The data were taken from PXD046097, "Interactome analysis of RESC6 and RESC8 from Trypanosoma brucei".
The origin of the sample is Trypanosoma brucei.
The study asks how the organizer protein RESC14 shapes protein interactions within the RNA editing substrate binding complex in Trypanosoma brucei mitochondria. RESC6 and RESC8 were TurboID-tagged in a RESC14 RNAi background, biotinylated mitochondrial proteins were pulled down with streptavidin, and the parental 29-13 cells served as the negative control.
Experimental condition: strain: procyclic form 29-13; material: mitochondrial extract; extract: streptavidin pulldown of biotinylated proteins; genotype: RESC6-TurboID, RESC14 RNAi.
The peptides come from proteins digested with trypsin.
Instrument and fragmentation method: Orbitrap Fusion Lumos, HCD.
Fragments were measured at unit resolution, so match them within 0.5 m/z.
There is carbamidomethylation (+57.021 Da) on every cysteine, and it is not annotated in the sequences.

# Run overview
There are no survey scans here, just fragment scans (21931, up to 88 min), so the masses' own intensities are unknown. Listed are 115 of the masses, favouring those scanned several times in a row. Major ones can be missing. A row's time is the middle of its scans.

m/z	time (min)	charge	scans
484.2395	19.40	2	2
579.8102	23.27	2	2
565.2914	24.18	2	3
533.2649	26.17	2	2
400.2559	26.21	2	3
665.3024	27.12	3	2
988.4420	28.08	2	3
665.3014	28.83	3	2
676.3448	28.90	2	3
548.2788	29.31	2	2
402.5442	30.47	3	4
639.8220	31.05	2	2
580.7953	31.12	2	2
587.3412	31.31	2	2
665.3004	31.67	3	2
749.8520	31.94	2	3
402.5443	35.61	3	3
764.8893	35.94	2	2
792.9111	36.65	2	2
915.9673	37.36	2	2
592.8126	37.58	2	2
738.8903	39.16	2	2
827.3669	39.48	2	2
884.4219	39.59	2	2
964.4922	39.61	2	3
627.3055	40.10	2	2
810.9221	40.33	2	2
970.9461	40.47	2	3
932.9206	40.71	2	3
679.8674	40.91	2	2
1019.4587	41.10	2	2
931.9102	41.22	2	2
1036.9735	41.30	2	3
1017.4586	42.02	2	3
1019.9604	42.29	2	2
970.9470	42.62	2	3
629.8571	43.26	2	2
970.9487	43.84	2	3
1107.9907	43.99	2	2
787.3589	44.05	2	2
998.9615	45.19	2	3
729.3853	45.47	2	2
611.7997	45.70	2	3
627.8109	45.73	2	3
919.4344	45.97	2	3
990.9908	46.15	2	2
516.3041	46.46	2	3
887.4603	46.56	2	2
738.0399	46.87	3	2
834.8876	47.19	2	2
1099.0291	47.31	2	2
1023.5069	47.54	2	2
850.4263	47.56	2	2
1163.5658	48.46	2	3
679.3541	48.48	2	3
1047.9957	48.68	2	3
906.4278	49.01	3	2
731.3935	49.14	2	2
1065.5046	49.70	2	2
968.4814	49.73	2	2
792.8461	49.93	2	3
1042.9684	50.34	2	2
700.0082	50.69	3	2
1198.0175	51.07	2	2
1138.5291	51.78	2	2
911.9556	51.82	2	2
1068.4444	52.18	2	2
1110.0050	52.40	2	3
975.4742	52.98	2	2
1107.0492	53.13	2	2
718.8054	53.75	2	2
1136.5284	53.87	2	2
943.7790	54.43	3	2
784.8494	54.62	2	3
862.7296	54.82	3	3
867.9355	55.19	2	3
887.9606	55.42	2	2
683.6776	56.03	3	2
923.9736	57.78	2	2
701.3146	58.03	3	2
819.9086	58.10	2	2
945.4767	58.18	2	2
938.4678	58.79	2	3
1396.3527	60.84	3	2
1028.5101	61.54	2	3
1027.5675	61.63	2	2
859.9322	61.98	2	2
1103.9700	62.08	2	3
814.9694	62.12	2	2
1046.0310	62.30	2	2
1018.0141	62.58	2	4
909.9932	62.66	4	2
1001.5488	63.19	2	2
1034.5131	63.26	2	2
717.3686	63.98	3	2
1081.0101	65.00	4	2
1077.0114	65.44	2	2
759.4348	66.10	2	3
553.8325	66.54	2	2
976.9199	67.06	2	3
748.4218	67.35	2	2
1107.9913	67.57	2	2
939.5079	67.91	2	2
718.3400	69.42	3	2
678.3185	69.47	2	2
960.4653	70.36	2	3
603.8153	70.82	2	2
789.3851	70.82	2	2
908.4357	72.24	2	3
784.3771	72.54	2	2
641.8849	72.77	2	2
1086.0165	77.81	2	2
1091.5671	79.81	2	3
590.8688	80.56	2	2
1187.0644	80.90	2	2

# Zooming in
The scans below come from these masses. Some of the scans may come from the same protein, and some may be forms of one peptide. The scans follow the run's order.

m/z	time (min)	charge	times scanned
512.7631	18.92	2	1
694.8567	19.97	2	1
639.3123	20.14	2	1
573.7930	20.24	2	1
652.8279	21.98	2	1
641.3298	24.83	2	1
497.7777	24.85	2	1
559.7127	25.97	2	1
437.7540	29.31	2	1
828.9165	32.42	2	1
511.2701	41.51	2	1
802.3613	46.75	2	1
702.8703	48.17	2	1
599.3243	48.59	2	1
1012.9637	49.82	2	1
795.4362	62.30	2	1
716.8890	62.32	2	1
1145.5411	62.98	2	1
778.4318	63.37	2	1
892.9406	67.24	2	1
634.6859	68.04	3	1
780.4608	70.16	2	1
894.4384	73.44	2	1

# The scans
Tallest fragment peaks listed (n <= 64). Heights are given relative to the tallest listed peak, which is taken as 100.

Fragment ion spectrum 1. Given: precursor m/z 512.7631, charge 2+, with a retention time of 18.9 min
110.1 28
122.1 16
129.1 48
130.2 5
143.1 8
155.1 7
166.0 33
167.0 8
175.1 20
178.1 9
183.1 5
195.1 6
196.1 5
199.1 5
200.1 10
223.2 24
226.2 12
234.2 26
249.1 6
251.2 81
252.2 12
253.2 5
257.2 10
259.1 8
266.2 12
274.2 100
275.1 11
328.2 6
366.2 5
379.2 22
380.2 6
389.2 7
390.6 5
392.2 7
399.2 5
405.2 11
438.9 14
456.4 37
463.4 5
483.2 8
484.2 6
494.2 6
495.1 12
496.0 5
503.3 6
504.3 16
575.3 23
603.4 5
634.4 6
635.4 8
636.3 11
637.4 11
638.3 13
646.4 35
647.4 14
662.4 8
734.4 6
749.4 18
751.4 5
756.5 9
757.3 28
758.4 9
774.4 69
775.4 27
Best candidate: LHQAGEDVR (0.99)
From: Dynein heavy chain, putative (Tb03.27F10.490, Q57WX6)
Peak labels: 274.2 [y2], 251.2 [b2], 774.4 [y7], 456.4 [y8^2], 646.4 [y6], 110.1 [imm H], 757.3 [y7-17], 775.4 [y7 isotope], 223.2 [a2], 575.3 [y5], 379.2 [b3], 175.1 [y1], 647.4 [y6 isotope], 636.3 [b6], 257.2 [y2-17], 758.4 [y7-17 isotope], 389.2 [y3], 380.2 [b3 isotope], 734.4 [b7-17], 751.4 [b7]

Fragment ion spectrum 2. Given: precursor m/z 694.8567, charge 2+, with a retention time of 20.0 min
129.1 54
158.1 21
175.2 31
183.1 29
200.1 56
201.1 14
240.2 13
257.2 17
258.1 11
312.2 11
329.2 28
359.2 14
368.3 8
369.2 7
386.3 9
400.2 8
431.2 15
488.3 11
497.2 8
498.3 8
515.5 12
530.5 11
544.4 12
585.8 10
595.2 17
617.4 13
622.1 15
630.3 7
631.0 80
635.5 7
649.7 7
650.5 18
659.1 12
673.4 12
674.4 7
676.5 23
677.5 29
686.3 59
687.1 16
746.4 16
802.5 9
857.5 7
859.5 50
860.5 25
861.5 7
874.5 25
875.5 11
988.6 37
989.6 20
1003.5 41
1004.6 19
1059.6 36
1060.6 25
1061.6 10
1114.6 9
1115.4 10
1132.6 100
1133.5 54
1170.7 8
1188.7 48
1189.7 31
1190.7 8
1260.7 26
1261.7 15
Best candidate: KKEEQEEELAR (0.99)
From: Dynein heavy chain, putative (Tb03.27F10.490, Q57WX6)
Peak labels: 1132.6 [y9], 631.0 [y10^2], 686.3 [precursor-18^2], 1133.5 [y9 isotope], 1003.5 [y8], 175.2 [y1], 1260.7 [y10], 874.5 [y7], 158.1 [y1-17], 1004.6 [y8 isotope], 257.2 [b2], 746.4 [y6], 1261.7 [y10 isotope], 359.2 [y3], 240.2 [b2-17], 617.4 [y5], 515.5 [b4], 488.3 [y4], 875.5 [y7 isotope], 386.3 [b3], 1114.6 [y9-18], 368.3 [b3-18], 497.2 [b4-18], 857.5 [y7-17]

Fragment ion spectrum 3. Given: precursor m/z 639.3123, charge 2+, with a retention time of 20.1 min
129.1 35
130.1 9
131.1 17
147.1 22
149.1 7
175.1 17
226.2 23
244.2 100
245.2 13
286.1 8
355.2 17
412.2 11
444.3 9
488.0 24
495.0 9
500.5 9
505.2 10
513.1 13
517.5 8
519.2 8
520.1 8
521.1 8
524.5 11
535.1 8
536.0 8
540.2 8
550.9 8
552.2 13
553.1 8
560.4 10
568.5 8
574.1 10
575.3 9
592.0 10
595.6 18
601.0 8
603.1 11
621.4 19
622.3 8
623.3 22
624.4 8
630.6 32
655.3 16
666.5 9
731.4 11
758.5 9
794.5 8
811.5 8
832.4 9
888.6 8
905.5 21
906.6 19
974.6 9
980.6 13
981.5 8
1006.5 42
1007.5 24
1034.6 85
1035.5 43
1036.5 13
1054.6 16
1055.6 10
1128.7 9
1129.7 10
Best candidate: SSEYRPGQEPK (0.99)
From: Dynein heavy chain, putative (Tb03.27F10.490, Q57WX6)
Peak labels: 244.2 [y2], 1034.6 [b9], 1035.5 [b9 isotope], 129.1 [y1-18], 630.6 [precursor-18^2], 488.0 [y8^2], 226.2 [y2-18], 623.3 [b5], 147.1 [y1 or a2], 905.5 [b8], 175.1 [b2], 355.2 [y3-18], 655.3 [y6], 974.6 [y8], 624.4 [b5 isotope], 286.1 [b3-18], 794.5 [y7-17], 811.5 [y7], 540.2 [y5-18]

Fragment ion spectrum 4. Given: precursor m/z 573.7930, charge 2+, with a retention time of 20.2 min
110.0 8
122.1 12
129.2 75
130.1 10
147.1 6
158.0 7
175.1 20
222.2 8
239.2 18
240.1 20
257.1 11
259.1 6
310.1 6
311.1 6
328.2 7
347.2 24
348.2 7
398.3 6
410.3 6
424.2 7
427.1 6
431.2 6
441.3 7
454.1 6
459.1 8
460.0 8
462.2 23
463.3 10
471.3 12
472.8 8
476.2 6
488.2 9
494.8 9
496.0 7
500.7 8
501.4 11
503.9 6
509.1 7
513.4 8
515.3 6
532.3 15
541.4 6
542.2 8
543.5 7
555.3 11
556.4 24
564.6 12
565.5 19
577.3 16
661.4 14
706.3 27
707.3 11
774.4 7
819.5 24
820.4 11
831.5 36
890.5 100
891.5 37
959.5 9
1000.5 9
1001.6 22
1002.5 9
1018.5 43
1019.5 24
Best candidate: KQALEDDATR (0.99)
From: Dynein heavy chain, putative (Tb03.27F10.490, Q57WX6)
Peak labels: 890.5 [y8], 1018.5 [y9], 891.5 [y8 isotope], 706.3 [y6], 819.5 [y7], 1019.5 [y9 isotope], 347.2 [y3], 462.2 [y4], 1001.6 [y9-17], 240.1 [b2-17], 175.1 [y1], 239.2 [b2-18], 577.3 [y5], 564.6 [precursor-18^2], 820.4 [y7 isotope], 707.3 [y6 isotope], 257.1 [b2], 1000.5 [y9-18], 1002.5 [y9-17 isotope], 424.2 [b4-17], 328.2 [b3], 441.3 [b4], 158.0 [y1-17], 311.1 [b3-17], 410.3 [y7^2], 259.1 [y2-17], 310.1 [b3-18]

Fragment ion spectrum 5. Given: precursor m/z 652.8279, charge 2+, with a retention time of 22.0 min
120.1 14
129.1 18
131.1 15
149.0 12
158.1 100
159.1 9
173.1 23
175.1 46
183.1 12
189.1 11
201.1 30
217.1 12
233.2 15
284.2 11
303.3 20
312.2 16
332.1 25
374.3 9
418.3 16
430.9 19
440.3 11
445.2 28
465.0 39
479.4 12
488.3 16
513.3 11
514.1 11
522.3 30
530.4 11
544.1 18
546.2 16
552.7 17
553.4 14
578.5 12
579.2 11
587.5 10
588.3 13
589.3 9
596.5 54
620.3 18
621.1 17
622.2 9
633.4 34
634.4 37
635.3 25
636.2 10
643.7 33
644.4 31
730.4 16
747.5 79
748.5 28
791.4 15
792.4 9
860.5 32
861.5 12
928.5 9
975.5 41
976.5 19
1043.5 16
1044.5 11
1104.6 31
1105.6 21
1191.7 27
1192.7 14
Best candidate: LSEDINSNEKR (0.99)
From: Dynein heavy chain, putative (Tb03.27F10.490, Q57WX6)
Peak labels: 747.5 [y6], 596.5 [y10^2], 175.1 [y1], 975.5 [y8], 633.4 [y5], 643.7 [precursor-18^2], 860.5 [y7], 1104.6 [y9], 201.1 [b2], 445.2 [b4], 748.5 [y6 isotope], 1191.7 [y10], 173.1 [a2], 1105.6 [y9 isotope], 303.3 [y2], 976.5 [y8 isotope], 430.9 [y7^2], 730.4 [y6-17], 312.2 [b3-18], 546.2 [y4], 488.3 [y8^2], 1192.7 [y10 isotope], 861.5 [y7 isotope], 183.1 [b2-18], 530.4 [a5], 374.3 [y6^2]

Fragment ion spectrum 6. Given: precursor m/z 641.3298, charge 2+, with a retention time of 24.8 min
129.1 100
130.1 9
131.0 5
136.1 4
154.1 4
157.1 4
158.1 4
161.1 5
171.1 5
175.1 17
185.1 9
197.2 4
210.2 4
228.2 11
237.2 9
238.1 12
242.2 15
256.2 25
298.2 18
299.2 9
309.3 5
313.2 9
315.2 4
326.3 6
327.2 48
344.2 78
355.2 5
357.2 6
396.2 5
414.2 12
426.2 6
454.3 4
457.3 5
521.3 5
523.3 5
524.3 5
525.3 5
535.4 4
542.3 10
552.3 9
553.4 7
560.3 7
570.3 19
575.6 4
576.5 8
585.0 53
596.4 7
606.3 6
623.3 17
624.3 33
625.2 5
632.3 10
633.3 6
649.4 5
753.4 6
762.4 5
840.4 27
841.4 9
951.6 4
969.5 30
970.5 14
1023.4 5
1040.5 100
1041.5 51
Best candidate: IKAESETSNFR (0.99)
From: Dynein heavy chain, putative (Tb03.27F10.490, Q57WX6)
Peak labels: 1040.5 [y9], 585.0 [y10^2], 1041.5 [y9 isotope], 624.3 [y5], 969.5 [y8], 840.4 [y7], 175.1 [y1], 242.2 [b2], 970.5 [y8 isotope], 414.2 [a4], 632.3 [precursor-18^2], 841.4 [y7 isotope], 313.2 [b3], 753.4 [y6], 606.3 [y5-18], 523.3 [y4], 625.2 [y5 isotope], 1023.4 [y9-17], 158.1 [y1-17], 157.1 [y1-18]

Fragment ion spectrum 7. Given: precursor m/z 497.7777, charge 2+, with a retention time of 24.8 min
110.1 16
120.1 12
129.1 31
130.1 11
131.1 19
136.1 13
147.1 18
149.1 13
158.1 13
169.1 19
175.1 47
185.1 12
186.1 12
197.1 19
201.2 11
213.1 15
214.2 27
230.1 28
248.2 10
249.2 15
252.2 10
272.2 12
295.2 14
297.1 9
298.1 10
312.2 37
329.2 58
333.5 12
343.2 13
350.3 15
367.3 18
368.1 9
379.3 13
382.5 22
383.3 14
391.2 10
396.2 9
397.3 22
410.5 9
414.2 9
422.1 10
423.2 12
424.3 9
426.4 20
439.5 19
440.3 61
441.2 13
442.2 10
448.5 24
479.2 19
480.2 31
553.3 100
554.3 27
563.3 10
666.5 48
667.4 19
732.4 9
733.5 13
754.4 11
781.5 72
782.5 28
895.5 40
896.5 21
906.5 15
Best candidate: VNDIIQHR (0.99)
From: Dynein heavy chain, putative (Tb03.27F10.490, Q57WX6)
Peak labels: 553.3 [y4], 781.5 [y6], 440.3 [y3], 329.2 [b3], 666.5 [y5], 175.1 [y1], 895.5 [y7], 312.2 [y2], 782.5 [y6 isotope], 554.3 [y4 isotope], 214.2 [b2], 448.5 [y7^2], 896.5 [y7 isotope], 197.1 [b2-17], 667.4 [y5 isotope], 110.1 [imm H], 295.2 [y2-17], 158.1 [y1-17], 441.2 [y3 isotope], 423.2 [y3-17], 391.2 [y6^2]

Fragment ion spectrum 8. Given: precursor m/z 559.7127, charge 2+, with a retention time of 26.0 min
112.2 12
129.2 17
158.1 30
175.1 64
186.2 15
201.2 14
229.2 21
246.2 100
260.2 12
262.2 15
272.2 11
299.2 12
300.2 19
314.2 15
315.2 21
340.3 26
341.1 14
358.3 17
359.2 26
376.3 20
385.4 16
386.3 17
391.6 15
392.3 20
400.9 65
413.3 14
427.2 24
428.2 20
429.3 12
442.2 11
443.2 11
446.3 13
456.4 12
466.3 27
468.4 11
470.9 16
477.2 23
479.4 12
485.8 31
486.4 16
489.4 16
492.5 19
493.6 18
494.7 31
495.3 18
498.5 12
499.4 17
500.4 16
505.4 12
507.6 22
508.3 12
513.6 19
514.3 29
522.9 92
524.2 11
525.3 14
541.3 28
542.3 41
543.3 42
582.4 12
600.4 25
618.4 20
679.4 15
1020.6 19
Best candidate: no confident match

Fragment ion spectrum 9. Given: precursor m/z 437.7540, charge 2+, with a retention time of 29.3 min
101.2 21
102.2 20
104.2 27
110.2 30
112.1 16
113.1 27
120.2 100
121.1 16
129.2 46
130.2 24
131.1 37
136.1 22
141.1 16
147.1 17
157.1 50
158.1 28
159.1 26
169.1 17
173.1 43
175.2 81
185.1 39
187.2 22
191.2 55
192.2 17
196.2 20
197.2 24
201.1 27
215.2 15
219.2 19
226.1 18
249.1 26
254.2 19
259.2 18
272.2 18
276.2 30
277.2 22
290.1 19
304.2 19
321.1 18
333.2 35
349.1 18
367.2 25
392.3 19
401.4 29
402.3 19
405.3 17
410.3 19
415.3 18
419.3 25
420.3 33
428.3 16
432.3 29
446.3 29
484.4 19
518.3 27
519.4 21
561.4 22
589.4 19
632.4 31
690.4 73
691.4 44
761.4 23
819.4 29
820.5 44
Best candidate: LATALETR (0.99)
From: Dynein heavy chain, putative (Tb03.27F10.490, Q57WX6)
Peak labels: 175.2 [y1], 690.4 [y6], 157.1 [a2], 185.1 [b2], 276.2 [y2], 518.3 [y4], 761.4 [y7], 589.4 [y5], 405.3 [y3]

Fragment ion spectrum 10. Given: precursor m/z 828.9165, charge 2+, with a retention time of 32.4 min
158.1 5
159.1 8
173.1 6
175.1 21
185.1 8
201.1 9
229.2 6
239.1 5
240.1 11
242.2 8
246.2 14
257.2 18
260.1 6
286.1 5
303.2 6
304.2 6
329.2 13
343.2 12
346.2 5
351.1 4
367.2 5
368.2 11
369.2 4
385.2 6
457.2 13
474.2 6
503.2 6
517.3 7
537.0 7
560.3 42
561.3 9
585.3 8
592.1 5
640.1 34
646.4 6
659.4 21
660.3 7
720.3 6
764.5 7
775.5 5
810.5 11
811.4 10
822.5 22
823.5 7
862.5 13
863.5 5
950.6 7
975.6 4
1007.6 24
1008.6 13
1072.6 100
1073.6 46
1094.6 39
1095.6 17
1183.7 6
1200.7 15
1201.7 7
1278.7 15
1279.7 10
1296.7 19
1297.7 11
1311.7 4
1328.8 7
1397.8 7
Best candidate: AEQQQPLSEETIQR (0.99)
From: Succinate dehydrogenase assembly factor 4, mitochondrial (Tb08.29O9.130, Q580H4)
Peak labels: 1072.6 [y9], 1073.6 [y9 isotope], 175.1 [y1], 1200.7 [y10], 457.2 [b4], 862.5 [y7], 329.2 [b3], 201.1 [b2], 585.3 [b5], 517.3 [y4], 1201.7 [y10 isotope], 1328.8 [y11], 537.0 [y9^2], 646.4 [y5], 1183.7 [y10-17], 173.1 [a2], 303.2 [y2], 775.5 [y6], 158.1 [y1-17], 863.5 [y7 isotope], 286.1 [y2-17], 975.6 [y8], 1311.7 [y11-17]

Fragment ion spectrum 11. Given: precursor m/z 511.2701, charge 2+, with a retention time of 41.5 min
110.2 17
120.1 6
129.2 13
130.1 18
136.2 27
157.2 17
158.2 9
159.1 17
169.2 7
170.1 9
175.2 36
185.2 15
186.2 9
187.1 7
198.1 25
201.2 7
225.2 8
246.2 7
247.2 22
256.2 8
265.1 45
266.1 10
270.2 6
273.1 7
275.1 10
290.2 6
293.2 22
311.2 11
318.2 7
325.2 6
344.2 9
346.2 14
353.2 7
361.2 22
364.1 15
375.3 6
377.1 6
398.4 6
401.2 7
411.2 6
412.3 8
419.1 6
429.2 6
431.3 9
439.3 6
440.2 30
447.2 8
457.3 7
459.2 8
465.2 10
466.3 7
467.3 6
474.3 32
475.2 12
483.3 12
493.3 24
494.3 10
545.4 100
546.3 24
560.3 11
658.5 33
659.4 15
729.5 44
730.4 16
Best candidate: EYAIALADR (0.99)
From: Metalloprotease, putative (Tb11.01.6360, Q381W2)
Peak labels: 545.4 [y5], 265.1 [a2], 729.5 [y7], 175.2 [y1], 658.5 [y6], 474.3 [y4], 136.2 [imm Y], 546.3 [y5 isotope], 293.2 [b2], 361.2 [y3], 157.2 [y1-18], 730.4 [y7 isotope], 659.4 [y6 isotope], 364.1 [b3], 346.2 [b3-18], 475.2 [y4 isotope], 275.1 [b2-18], 344.2 [y3-17], 459.2 [b4-18], 457.3 [y4-17], 290.2 [y2]

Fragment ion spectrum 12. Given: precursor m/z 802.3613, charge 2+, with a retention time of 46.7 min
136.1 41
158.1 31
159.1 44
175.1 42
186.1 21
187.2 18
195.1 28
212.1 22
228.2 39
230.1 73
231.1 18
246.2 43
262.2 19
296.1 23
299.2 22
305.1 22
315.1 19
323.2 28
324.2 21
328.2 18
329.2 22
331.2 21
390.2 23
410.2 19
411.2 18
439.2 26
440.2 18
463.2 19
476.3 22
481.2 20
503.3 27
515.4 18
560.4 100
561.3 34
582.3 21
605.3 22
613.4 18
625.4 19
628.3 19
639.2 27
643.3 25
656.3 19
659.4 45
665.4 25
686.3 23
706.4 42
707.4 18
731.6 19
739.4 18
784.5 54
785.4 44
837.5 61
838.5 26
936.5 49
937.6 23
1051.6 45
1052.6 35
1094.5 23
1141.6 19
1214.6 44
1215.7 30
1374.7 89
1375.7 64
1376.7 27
Best candidate: TQCYDVMTETLSR (0.99)
From: Dynein heavy chain, putative (Tb03.27F10.490, Q57WX6)
Peak labels: 1374.7 [y11], 230.1 [b2], 1375.7 [y11 isotope], 837.5 [y7], 936.5 [y8], 1051.6 [y9], 1214.6 [y10], 706.4 [y6], 175.1 [y1], 136.1 [imm Y], 1052.6 [y9 isotope], 158.1 [y1-17], 1215.7 [y10 isotope], 838.5 [y7 isotope], 937.6 [y8 isotope], 390.2 [b3], 212.1 [b2-18], 605.3 [y5], 476.3 [y4], 262.2 [y2], 739.4 [a6], 707.4 [y6 isotope]

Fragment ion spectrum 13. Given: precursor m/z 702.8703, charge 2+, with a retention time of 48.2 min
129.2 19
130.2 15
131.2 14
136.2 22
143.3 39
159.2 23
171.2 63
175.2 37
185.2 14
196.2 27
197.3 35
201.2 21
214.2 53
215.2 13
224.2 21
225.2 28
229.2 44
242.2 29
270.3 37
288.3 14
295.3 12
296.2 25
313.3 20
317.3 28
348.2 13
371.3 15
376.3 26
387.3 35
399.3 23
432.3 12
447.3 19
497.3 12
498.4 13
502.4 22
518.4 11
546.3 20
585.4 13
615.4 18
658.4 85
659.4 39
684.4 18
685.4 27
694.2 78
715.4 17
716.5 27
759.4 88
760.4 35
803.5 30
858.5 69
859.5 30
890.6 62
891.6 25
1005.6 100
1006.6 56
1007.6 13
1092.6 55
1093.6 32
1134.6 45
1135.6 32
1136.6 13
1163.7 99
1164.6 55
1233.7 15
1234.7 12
Best candidate: QLASDSSTLDVLR (0.99)
From: Dynein heavy chain, putative (Tb03.27F10.490, Q57WX6)
Peak labels: 1005.6 [y9], 1163.7 [y11], 694.2 [precursor-18^2], 890.6 [y8], 1006.6 [y9 isotope], 1164.6 [y11 isotope], 1092.6 [y10], 214.2 [a2], 175.2 [y1], 270.3 [y2-18], 387.3 [y3], 1093.6 [y10 isotope], 803.5 [y7], 242.2 [b2], 225.2 [b2-17], 716.5 [y6], 891.6 [y8 isotope], 296.2 [b3-17], 502.4 [y4], 224.2 [b2-18], 313.3 [b3], 615.4 [y5], 288.3 [y2], 498.4 [b5-17], 585.4 [b6-17], 497.3 [b5-18], 295.3 [b3-18]

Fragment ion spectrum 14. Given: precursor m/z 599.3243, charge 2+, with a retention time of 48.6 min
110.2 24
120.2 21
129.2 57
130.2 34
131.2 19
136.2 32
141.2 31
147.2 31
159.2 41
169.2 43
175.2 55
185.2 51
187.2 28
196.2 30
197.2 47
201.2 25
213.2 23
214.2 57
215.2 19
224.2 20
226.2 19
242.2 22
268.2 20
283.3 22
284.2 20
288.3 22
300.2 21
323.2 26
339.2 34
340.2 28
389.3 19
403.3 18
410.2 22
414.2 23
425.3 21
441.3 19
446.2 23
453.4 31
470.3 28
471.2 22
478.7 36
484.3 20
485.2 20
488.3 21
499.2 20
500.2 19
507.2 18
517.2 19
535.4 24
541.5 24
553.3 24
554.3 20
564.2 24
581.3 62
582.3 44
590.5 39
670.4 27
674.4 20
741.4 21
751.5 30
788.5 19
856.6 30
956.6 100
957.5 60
Best candidate: QLPANWVVDR (0.99)
From: Dynein heavy chain, putative (Tb03.27F10.490, Q57WX6)
Peak labels: 956.6 [y8], 957.5 [y8 isotope], 214.2 [a2], 175.2 [y1], 159.2 [imm W], 590.5 [precursor-18^2], 478.7 [y8^2], 339.2 [b3], 535.4 [y9^2], 242.2 [b2], 410.2 [b4], 488.3 [y4], 224.2 [b2-18], 674.4 [y5], 788.5 [y6], 389.3 [y3], 507.2 [b5-17]

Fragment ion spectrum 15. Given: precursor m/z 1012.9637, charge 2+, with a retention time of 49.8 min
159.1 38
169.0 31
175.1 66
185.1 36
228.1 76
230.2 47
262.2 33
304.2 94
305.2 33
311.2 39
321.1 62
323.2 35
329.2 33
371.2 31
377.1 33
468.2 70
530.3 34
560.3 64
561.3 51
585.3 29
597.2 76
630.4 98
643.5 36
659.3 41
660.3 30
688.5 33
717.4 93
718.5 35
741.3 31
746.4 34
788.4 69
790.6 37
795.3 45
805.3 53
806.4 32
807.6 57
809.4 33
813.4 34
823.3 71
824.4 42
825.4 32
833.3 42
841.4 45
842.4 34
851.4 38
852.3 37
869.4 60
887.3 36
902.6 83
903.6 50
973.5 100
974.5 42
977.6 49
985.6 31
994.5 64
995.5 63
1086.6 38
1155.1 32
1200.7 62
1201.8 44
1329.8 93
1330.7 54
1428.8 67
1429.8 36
Best candidate: CCFEVENLANASPATVSR (0.99)
From: Dynein heavy chain, putative (Tb03.27F10.490, Q57WX6)
Peak labels: 973.5 [y10], 630.4 [y6], 717.4 [y7], 1329.8 [y13], 902.6 [y9], 597.2 [b4], 468.2 [b3], 788.4 [y8], 1428.8 [y14], 175.1 [y1], 321.1 [b2], 1200.7 [y12], 1330.7 [y13 isotope], 903.6 [y9 isotope], 1201.8 [y12 isotope], 974.5 [y10 isotope], 1086.6 [y11], 1429.8 [y14 isotope], 718.5 [y7 isotope], 262.2 [y2]

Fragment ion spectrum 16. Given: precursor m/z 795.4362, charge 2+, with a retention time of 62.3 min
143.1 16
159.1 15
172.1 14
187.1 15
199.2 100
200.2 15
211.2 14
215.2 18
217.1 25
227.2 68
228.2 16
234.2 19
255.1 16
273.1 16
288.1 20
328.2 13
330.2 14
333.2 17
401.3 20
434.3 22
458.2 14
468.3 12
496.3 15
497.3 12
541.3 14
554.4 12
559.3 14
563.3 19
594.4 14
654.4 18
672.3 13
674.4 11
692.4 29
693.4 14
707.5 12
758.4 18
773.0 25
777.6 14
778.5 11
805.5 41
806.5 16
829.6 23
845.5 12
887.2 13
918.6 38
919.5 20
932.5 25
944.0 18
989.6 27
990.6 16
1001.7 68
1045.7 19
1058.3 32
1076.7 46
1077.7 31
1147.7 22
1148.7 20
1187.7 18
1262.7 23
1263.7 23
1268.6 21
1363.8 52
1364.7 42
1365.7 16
Best candidate: LLTDASALLEETVSK (0.99)
From: Uncharacterized protein (Tb11.01.6710, Q381S8)
Peak labels: 199.2 [a2], 227.2 [b2], 1363.8 [y13], 1076.7 [y10], 1364.7 [y13 isotope], 805.5 [y7], 918.6 [y8], 1077.7 [y10 isotope], 692.4 [y6], 989.6 [y9], 1262.7 [y12], 1263.7 [y12 isotope], 434.3 [y4], 1147.7 [y11], 919.5 [y8 isotope], 1148.7 [y11 isotope], 234.2 [y2], 563.3 [y5], 654.4 [b7-18], 333.2 [y3], 806.5 [y7 isotope], 990.6 [y9 isotope], 496.3 [b5-18], 693.4 [y6 isotope], 328.2 [b3], 672.3 [b7], 674.4 [y6-18]

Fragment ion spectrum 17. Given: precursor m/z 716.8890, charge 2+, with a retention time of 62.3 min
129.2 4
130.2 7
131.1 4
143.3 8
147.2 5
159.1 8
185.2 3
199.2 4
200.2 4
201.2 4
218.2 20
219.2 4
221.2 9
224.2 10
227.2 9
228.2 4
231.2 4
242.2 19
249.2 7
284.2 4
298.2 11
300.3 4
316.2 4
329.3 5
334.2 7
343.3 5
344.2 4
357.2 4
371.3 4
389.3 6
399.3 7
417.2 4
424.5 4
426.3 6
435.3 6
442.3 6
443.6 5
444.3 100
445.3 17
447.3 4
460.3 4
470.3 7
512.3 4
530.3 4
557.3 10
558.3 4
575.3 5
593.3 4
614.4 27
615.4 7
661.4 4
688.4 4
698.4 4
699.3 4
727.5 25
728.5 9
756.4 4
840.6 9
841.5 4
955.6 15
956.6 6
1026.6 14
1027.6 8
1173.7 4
Best candidate: GTTFADIIGIPEAK (0.99)
From: Metalloprotease, putative (Tb11.01.6360, Q381W2)
Peak labels: 444.3 [y4], 614.4 [y6], 727.5 [y7], 218.2 [y2], 242.2 [b3-18], 445.3 [y4 isotope], 955.6 [y9], 1026.6 [y10], 557.3 [y5], 840.6 [y8], 728.5 [y7 isotope], 159.1 [b2], 1027.6 [y10 isotope], 615.4 [y6 isotope], 130.2 [y1-17], 956.6 [y9 isotope], 426.3 [y4-18], 389.3 [b4-18], 329.3 [y3-18], 147.2 [y1], 575.3 [b6-18], 201.2 [y2-17], 593.3 [b6], 460.3 [b5-18], 129.2 [y1-18], 1173.7 [y11], 841.5 [y8 isotope], 558.3 [y5 isotope]

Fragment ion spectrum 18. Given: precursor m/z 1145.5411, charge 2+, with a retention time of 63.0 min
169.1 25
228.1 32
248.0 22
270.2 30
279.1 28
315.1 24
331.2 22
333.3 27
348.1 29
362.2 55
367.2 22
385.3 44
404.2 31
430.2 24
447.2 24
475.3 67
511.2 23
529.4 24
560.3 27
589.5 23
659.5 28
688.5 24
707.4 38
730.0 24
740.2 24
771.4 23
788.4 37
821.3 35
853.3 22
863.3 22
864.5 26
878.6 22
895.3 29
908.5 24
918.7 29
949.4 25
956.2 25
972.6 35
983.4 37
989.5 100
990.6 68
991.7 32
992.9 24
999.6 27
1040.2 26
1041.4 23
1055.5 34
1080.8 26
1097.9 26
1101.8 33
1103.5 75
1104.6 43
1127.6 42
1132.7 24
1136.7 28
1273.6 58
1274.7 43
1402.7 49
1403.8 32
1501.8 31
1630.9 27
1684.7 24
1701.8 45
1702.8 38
Best candidate: CSNLLAEVEGLNPANSTDQEK as its M+1 isotope (0.99)
From: Uncharacterized protein (Tb11.01.6710, Q381S8)
Peak labels: 989.5 [y9], 1103.5 [y10], 990.6 [y9 isotope], 475.3 [b4], 1273.6 [y12], 362.2 [b3], 1402.7 [y13], 1701.8 [y16], 1104.6 [y10 isotope], 1274.7 [y12 isotope], 707.4 [y6], 1702.8 [y16 isotope], 788.4 [b7], 821.3 [y7], 1055.5 [b10-18], 1403.8 [y13 isotope], 1501.8 [y14], 404.2 [y3], 659.5 [b6], 560.3 [a5], 1630.9 [y15], 999.6 [b9-17], 447.2 [a4], 1684.7 [y16-17], 771.4 [b7-17], 248.0 [b2]

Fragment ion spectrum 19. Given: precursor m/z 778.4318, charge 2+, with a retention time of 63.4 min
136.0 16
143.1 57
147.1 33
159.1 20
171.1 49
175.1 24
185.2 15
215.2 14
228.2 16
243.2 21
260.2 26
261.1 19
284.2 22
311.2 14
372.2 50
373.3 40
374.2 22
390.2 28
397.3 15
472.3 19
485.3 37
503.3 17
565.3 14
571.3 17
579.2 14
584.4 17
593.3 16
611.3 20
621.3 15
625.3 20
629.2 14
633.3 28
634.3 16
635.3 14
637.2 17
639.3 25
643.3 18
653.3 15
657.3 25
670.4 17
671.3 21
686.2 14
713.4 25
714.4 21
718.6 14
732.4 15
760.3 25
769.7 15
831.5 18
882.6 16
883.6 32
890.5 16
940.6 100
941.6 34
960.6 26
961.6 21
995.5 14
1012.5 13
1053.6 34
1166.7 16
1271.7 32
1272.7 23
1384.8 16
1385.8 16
Best candidate: ELM(ox)LLGGIEVPAAAR (0.99)
From: Dynein heavy chain, putative (Tb03.27F10.490, Q57WX6)
Peak labels: 940.6 [y10], 372.2 [b3-18], 485.3 [y5], 941.6 [y10 isotope], 1053.6 [y11], 883.6 [y9], 390.2 [b3], 713.4 [y7], 175.1 [y1], 243.2 [b2], 584.4 [y6], 503.3 [b4], 228.2 [y2-18], 1166.7 [y12], 769.7 [precursor-18^2], 215.2 [a2]

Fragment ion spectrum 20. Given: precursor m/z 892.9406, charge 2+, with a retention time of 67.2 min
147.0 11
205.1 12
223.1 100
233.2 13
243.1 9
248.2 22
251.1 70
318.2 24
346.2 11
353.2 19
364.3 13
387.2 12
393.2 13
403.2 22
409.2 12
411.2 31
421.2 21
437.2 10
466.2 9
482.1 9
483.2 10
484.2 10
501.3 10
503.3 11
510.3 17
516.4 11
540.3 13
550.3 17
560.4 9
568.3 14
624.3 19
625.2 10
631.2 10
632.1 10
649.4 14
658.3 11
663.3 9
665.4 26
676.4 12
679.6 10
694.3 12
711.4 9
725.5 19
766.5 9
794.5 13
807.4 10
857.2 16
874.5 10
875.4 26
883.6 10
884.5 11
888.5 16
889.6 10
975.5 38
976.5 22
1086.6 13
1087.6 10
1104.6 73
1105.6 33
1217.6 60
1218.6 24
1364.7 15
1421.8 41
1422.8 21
Best candidate: SYLGFIESYTNVYTK (0.99)
From: Dynein heavy chain, putative (Tb03.27F10.490, Q57WX6)
Peak labels: 223.1 [a2], 1104.6 [y9], 251.1 [b2], 1217.6 [y10], 1421.8 [y12], 975.5 [y8], 1105.6 [y9 isotope], 411.2 [y3], 1218.6 [y10 isotope], 976.5 [y8 isotope], 403.2 [b4-18], 248.2 [y2], 1422.8 [y12 isotope], 421.2 [b4], 725.5 [y6], 624.3 [y5], 510.3 [y4], 550.3 [b5-18], 888.5 [y7], 1364.7 [y11], 568.3 [b5], 540.3 [a5], 393.2 [a4 or y3-18], 364.3 [b3], 1086.6 [y9-18], 233.2 [b2-18], 147.0 [y1], 346.2 [b3-18], 889.6 [y7 isotope], 625.2 [y5 isotope], 711.4 [y12^2]

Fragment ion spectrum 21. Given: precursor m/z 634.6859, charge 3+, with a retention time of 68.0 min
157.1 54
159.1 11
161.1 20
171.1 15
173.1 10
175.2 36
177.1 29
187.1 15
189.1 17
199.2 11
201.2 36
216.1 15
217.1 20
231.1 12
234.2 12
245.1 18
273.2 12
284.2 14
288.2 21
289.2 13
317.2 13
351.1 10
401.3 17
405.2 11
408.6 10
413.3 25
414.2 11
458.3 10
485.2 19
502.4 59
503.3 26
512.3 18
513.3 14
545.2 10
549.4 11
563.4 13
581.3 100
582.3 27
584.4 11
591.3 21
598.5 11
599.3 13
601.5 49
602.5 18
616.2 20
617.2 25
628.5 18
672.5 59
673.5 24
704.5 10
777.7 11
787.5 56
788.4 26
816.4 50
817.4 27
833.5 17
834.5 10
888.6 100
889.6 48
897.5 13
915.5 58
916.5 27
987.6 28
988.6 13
Best candidate: STSKPWEVVTDAVTLIR (0.99)
From: Dynein heavy chain, putative (Tb03.27F10.490, Q57WX6)
Peak labels: 888.6 [y8], 672.5 [y6], 502.4 [y4], 915.5 [b8], 787.5 [y7], 157.1 [y1-18], 816.4 [b7], 601.5 [y5], 889.6 [y8 isotope], 175.2 [y1], 201.2 [y3^2], 987.6 [y9], 817.4 [b7 isotope], 916.5 [b8 isotope], 503.3 [y4 isotope], 788.4 [y7 isotope], 673.5 [y6 isotope], 288.2 [y2], 161.1 [a2], 602.5 [y5 isotope], 401.3 [y3], 189.1 [b2], 171.1 [b2-18], 897.5 [b8-18], 988.6 [y9 isotope], 159.1 [imm W], 458.3 [b8^2]

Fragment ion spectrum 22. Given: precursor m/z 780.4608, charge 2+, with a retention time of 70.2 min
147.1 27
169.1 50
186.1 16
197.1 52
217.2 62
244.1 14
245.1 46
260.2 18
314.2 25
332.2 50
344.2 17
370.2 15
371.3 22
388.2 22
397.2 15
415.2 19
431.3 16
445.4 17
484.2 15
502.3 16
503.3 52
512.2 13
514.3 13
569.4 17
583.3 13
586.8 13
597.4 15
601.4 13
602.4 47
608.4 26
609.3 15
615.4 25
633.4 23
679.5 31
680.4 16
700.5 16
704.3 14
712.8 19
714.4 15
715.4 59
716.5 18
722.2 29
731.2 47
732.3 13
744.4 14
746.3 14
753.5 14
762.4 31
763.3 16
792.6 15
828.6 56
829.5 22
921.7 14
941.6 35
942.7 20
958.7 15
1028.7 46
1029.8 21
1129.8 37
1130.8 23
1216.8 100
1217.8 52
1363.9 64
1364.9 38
Best candidate: VPFSTSLLLVDQLK (0.99)
From: Uncharacterized protein (Tb09.160.5120, Q38EN9)
Peak labels: 1216.8 [y11], 1363.9 [y12], 715.4 [y6], 828.6 [y7], 1217.8 [y11 isotope], 503.3 [y4], 197.1 [b2], 169.1 [a2], 731.2 [y13^2], 602.4 [y5], 1028.7 [y9], 1364.9 [y12 isotope], 1129.8 [y10], 941.6 [y8], 147.1 [y1], 1130.8 [y10 isotope], 371.3 [y3-17], 829.5 [y7 isotope], 388.2 [y3], 1029.8 [y9 isotope], 942.7 [y8 isotope], 260.2 [y2], 716.5 [y6 isotope], 344.2 [b3], 431.3 [b4], 958.7 [b9], 714.4 [b7-18], 370.2 [y3-18], 601.4 [b6-18], 514.3 [b5-18]

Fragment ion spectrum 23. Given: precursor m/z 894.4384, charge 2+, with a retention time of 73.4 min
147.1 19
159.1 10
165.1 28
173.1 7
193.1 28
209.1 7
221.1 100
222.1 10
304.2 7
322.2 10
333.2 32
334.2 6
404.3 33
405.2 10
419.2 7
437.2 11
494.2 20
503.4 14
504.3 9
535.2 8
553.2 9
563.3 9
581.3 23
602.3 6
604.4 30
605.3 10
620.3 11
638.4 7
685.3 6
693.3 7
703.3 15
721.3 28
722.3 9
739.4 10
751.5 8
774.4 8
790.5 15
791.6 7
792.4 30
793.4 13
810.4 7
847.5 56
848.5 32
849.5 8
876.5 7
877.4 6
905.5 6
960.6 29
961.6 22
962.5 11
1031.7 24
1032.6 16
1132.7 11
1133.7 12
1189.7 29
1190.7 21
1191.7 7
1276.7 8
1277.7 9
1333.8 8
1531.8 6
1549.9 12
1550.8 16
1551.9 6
Best candidate: unidentified

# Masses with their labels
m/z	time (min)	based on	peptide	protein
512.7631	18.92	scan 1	LHQAGEDVR	Tb03.27F10.490
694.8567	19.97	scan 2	KKEEQEEELAR	Tb03.27F10.490
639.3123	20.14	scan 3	SSEYRPGQEPK	Tb03.27F10.490
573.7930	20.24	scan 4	KQALEDDATR	Tb03.27F10.490
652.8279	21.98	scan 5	LSEDINSNEKR	Tb03.27F10.490
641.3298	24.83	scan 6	IKAESETSNFR	Tb03.27F10.490
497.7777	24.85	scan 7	VNDIIQHR	Tb03.27F10.490
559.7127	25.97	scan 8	unknown	-
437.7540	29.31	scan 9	LATALETR	Tb03.27F10.490
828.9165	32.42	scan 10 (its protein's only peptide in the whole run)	AEQQQPLSEETIQR	Tb08.29O9.130 (rests on one peptide)
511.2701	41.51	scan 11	EYAIALADR	Metalloprotease, putative (Q381W2)
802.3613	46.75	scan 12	TQCYDVMTETLSR	Tb03.27F10.490
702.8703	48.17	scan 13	QLASDSSTLDVLR	Tb03.27F10.490
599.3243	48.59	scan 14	QLPANWVVDR	Tb03.27F10.490
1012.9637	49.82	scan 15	CCFEVENLANASPATVSR	Tb03.27F10.490
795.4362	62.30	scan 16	LLTDASALLEETVSK	Uncharacterized protein (Q381S8)
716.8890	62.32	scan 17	GTTFADIIGIPEAK	Metalloprotease, putative (Q381W2)
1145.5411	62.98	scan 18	CSNLLAEVEGLNPANSTDQEK as its M+1 isotope	Uncharacterized protein (Q381S8)
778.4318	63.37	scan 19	ELM(ox)LLGGIEVPAAAR	Tb03.27F10.490
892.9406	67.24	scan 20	SYLGFIESYTNVYTK	Tb03.27F10.490
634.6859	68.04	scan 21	STSKPWEVVTDAVTLIR	Tb03.27F10.490
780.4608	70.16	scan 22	VPFSTSLLLVDQLK	Uncharacterized protein (Q38EN9)
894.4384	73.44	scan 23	unknown	-

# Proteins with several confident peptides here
- Scans 1, 2, 3, 4, 5, 6, 7, 9, 12, 13, 14, 15, 19, 20 and 21: 15 peptides of Dynein heavy chain, putative (Tb03.27F10.490, Q57WX6). These scans cover residues 701-715, 806-813, 2174-2186, 2279-2296, 2532-2542, 2746-2762, 3119-3133, 3152-3160, 3300-3312, 3391-3401, 3420-3429, 3695-3705, 3748-3755, 4356-4365 and 4509-4519 of its 4639 residues.
- Scans 11 and 17: 2 peptides of Metalloprotease, putative (Tb11.01.6360, Q381W2). These scans cover residues 169-182 and 426-434 of its 677 residues.
- Scans 16 and 18: 2 peptides of Uncharacterized protein (Tb11.01.6710, Q381S8). These scans cover residues 301-315 and 874-894 of its 1076 residues.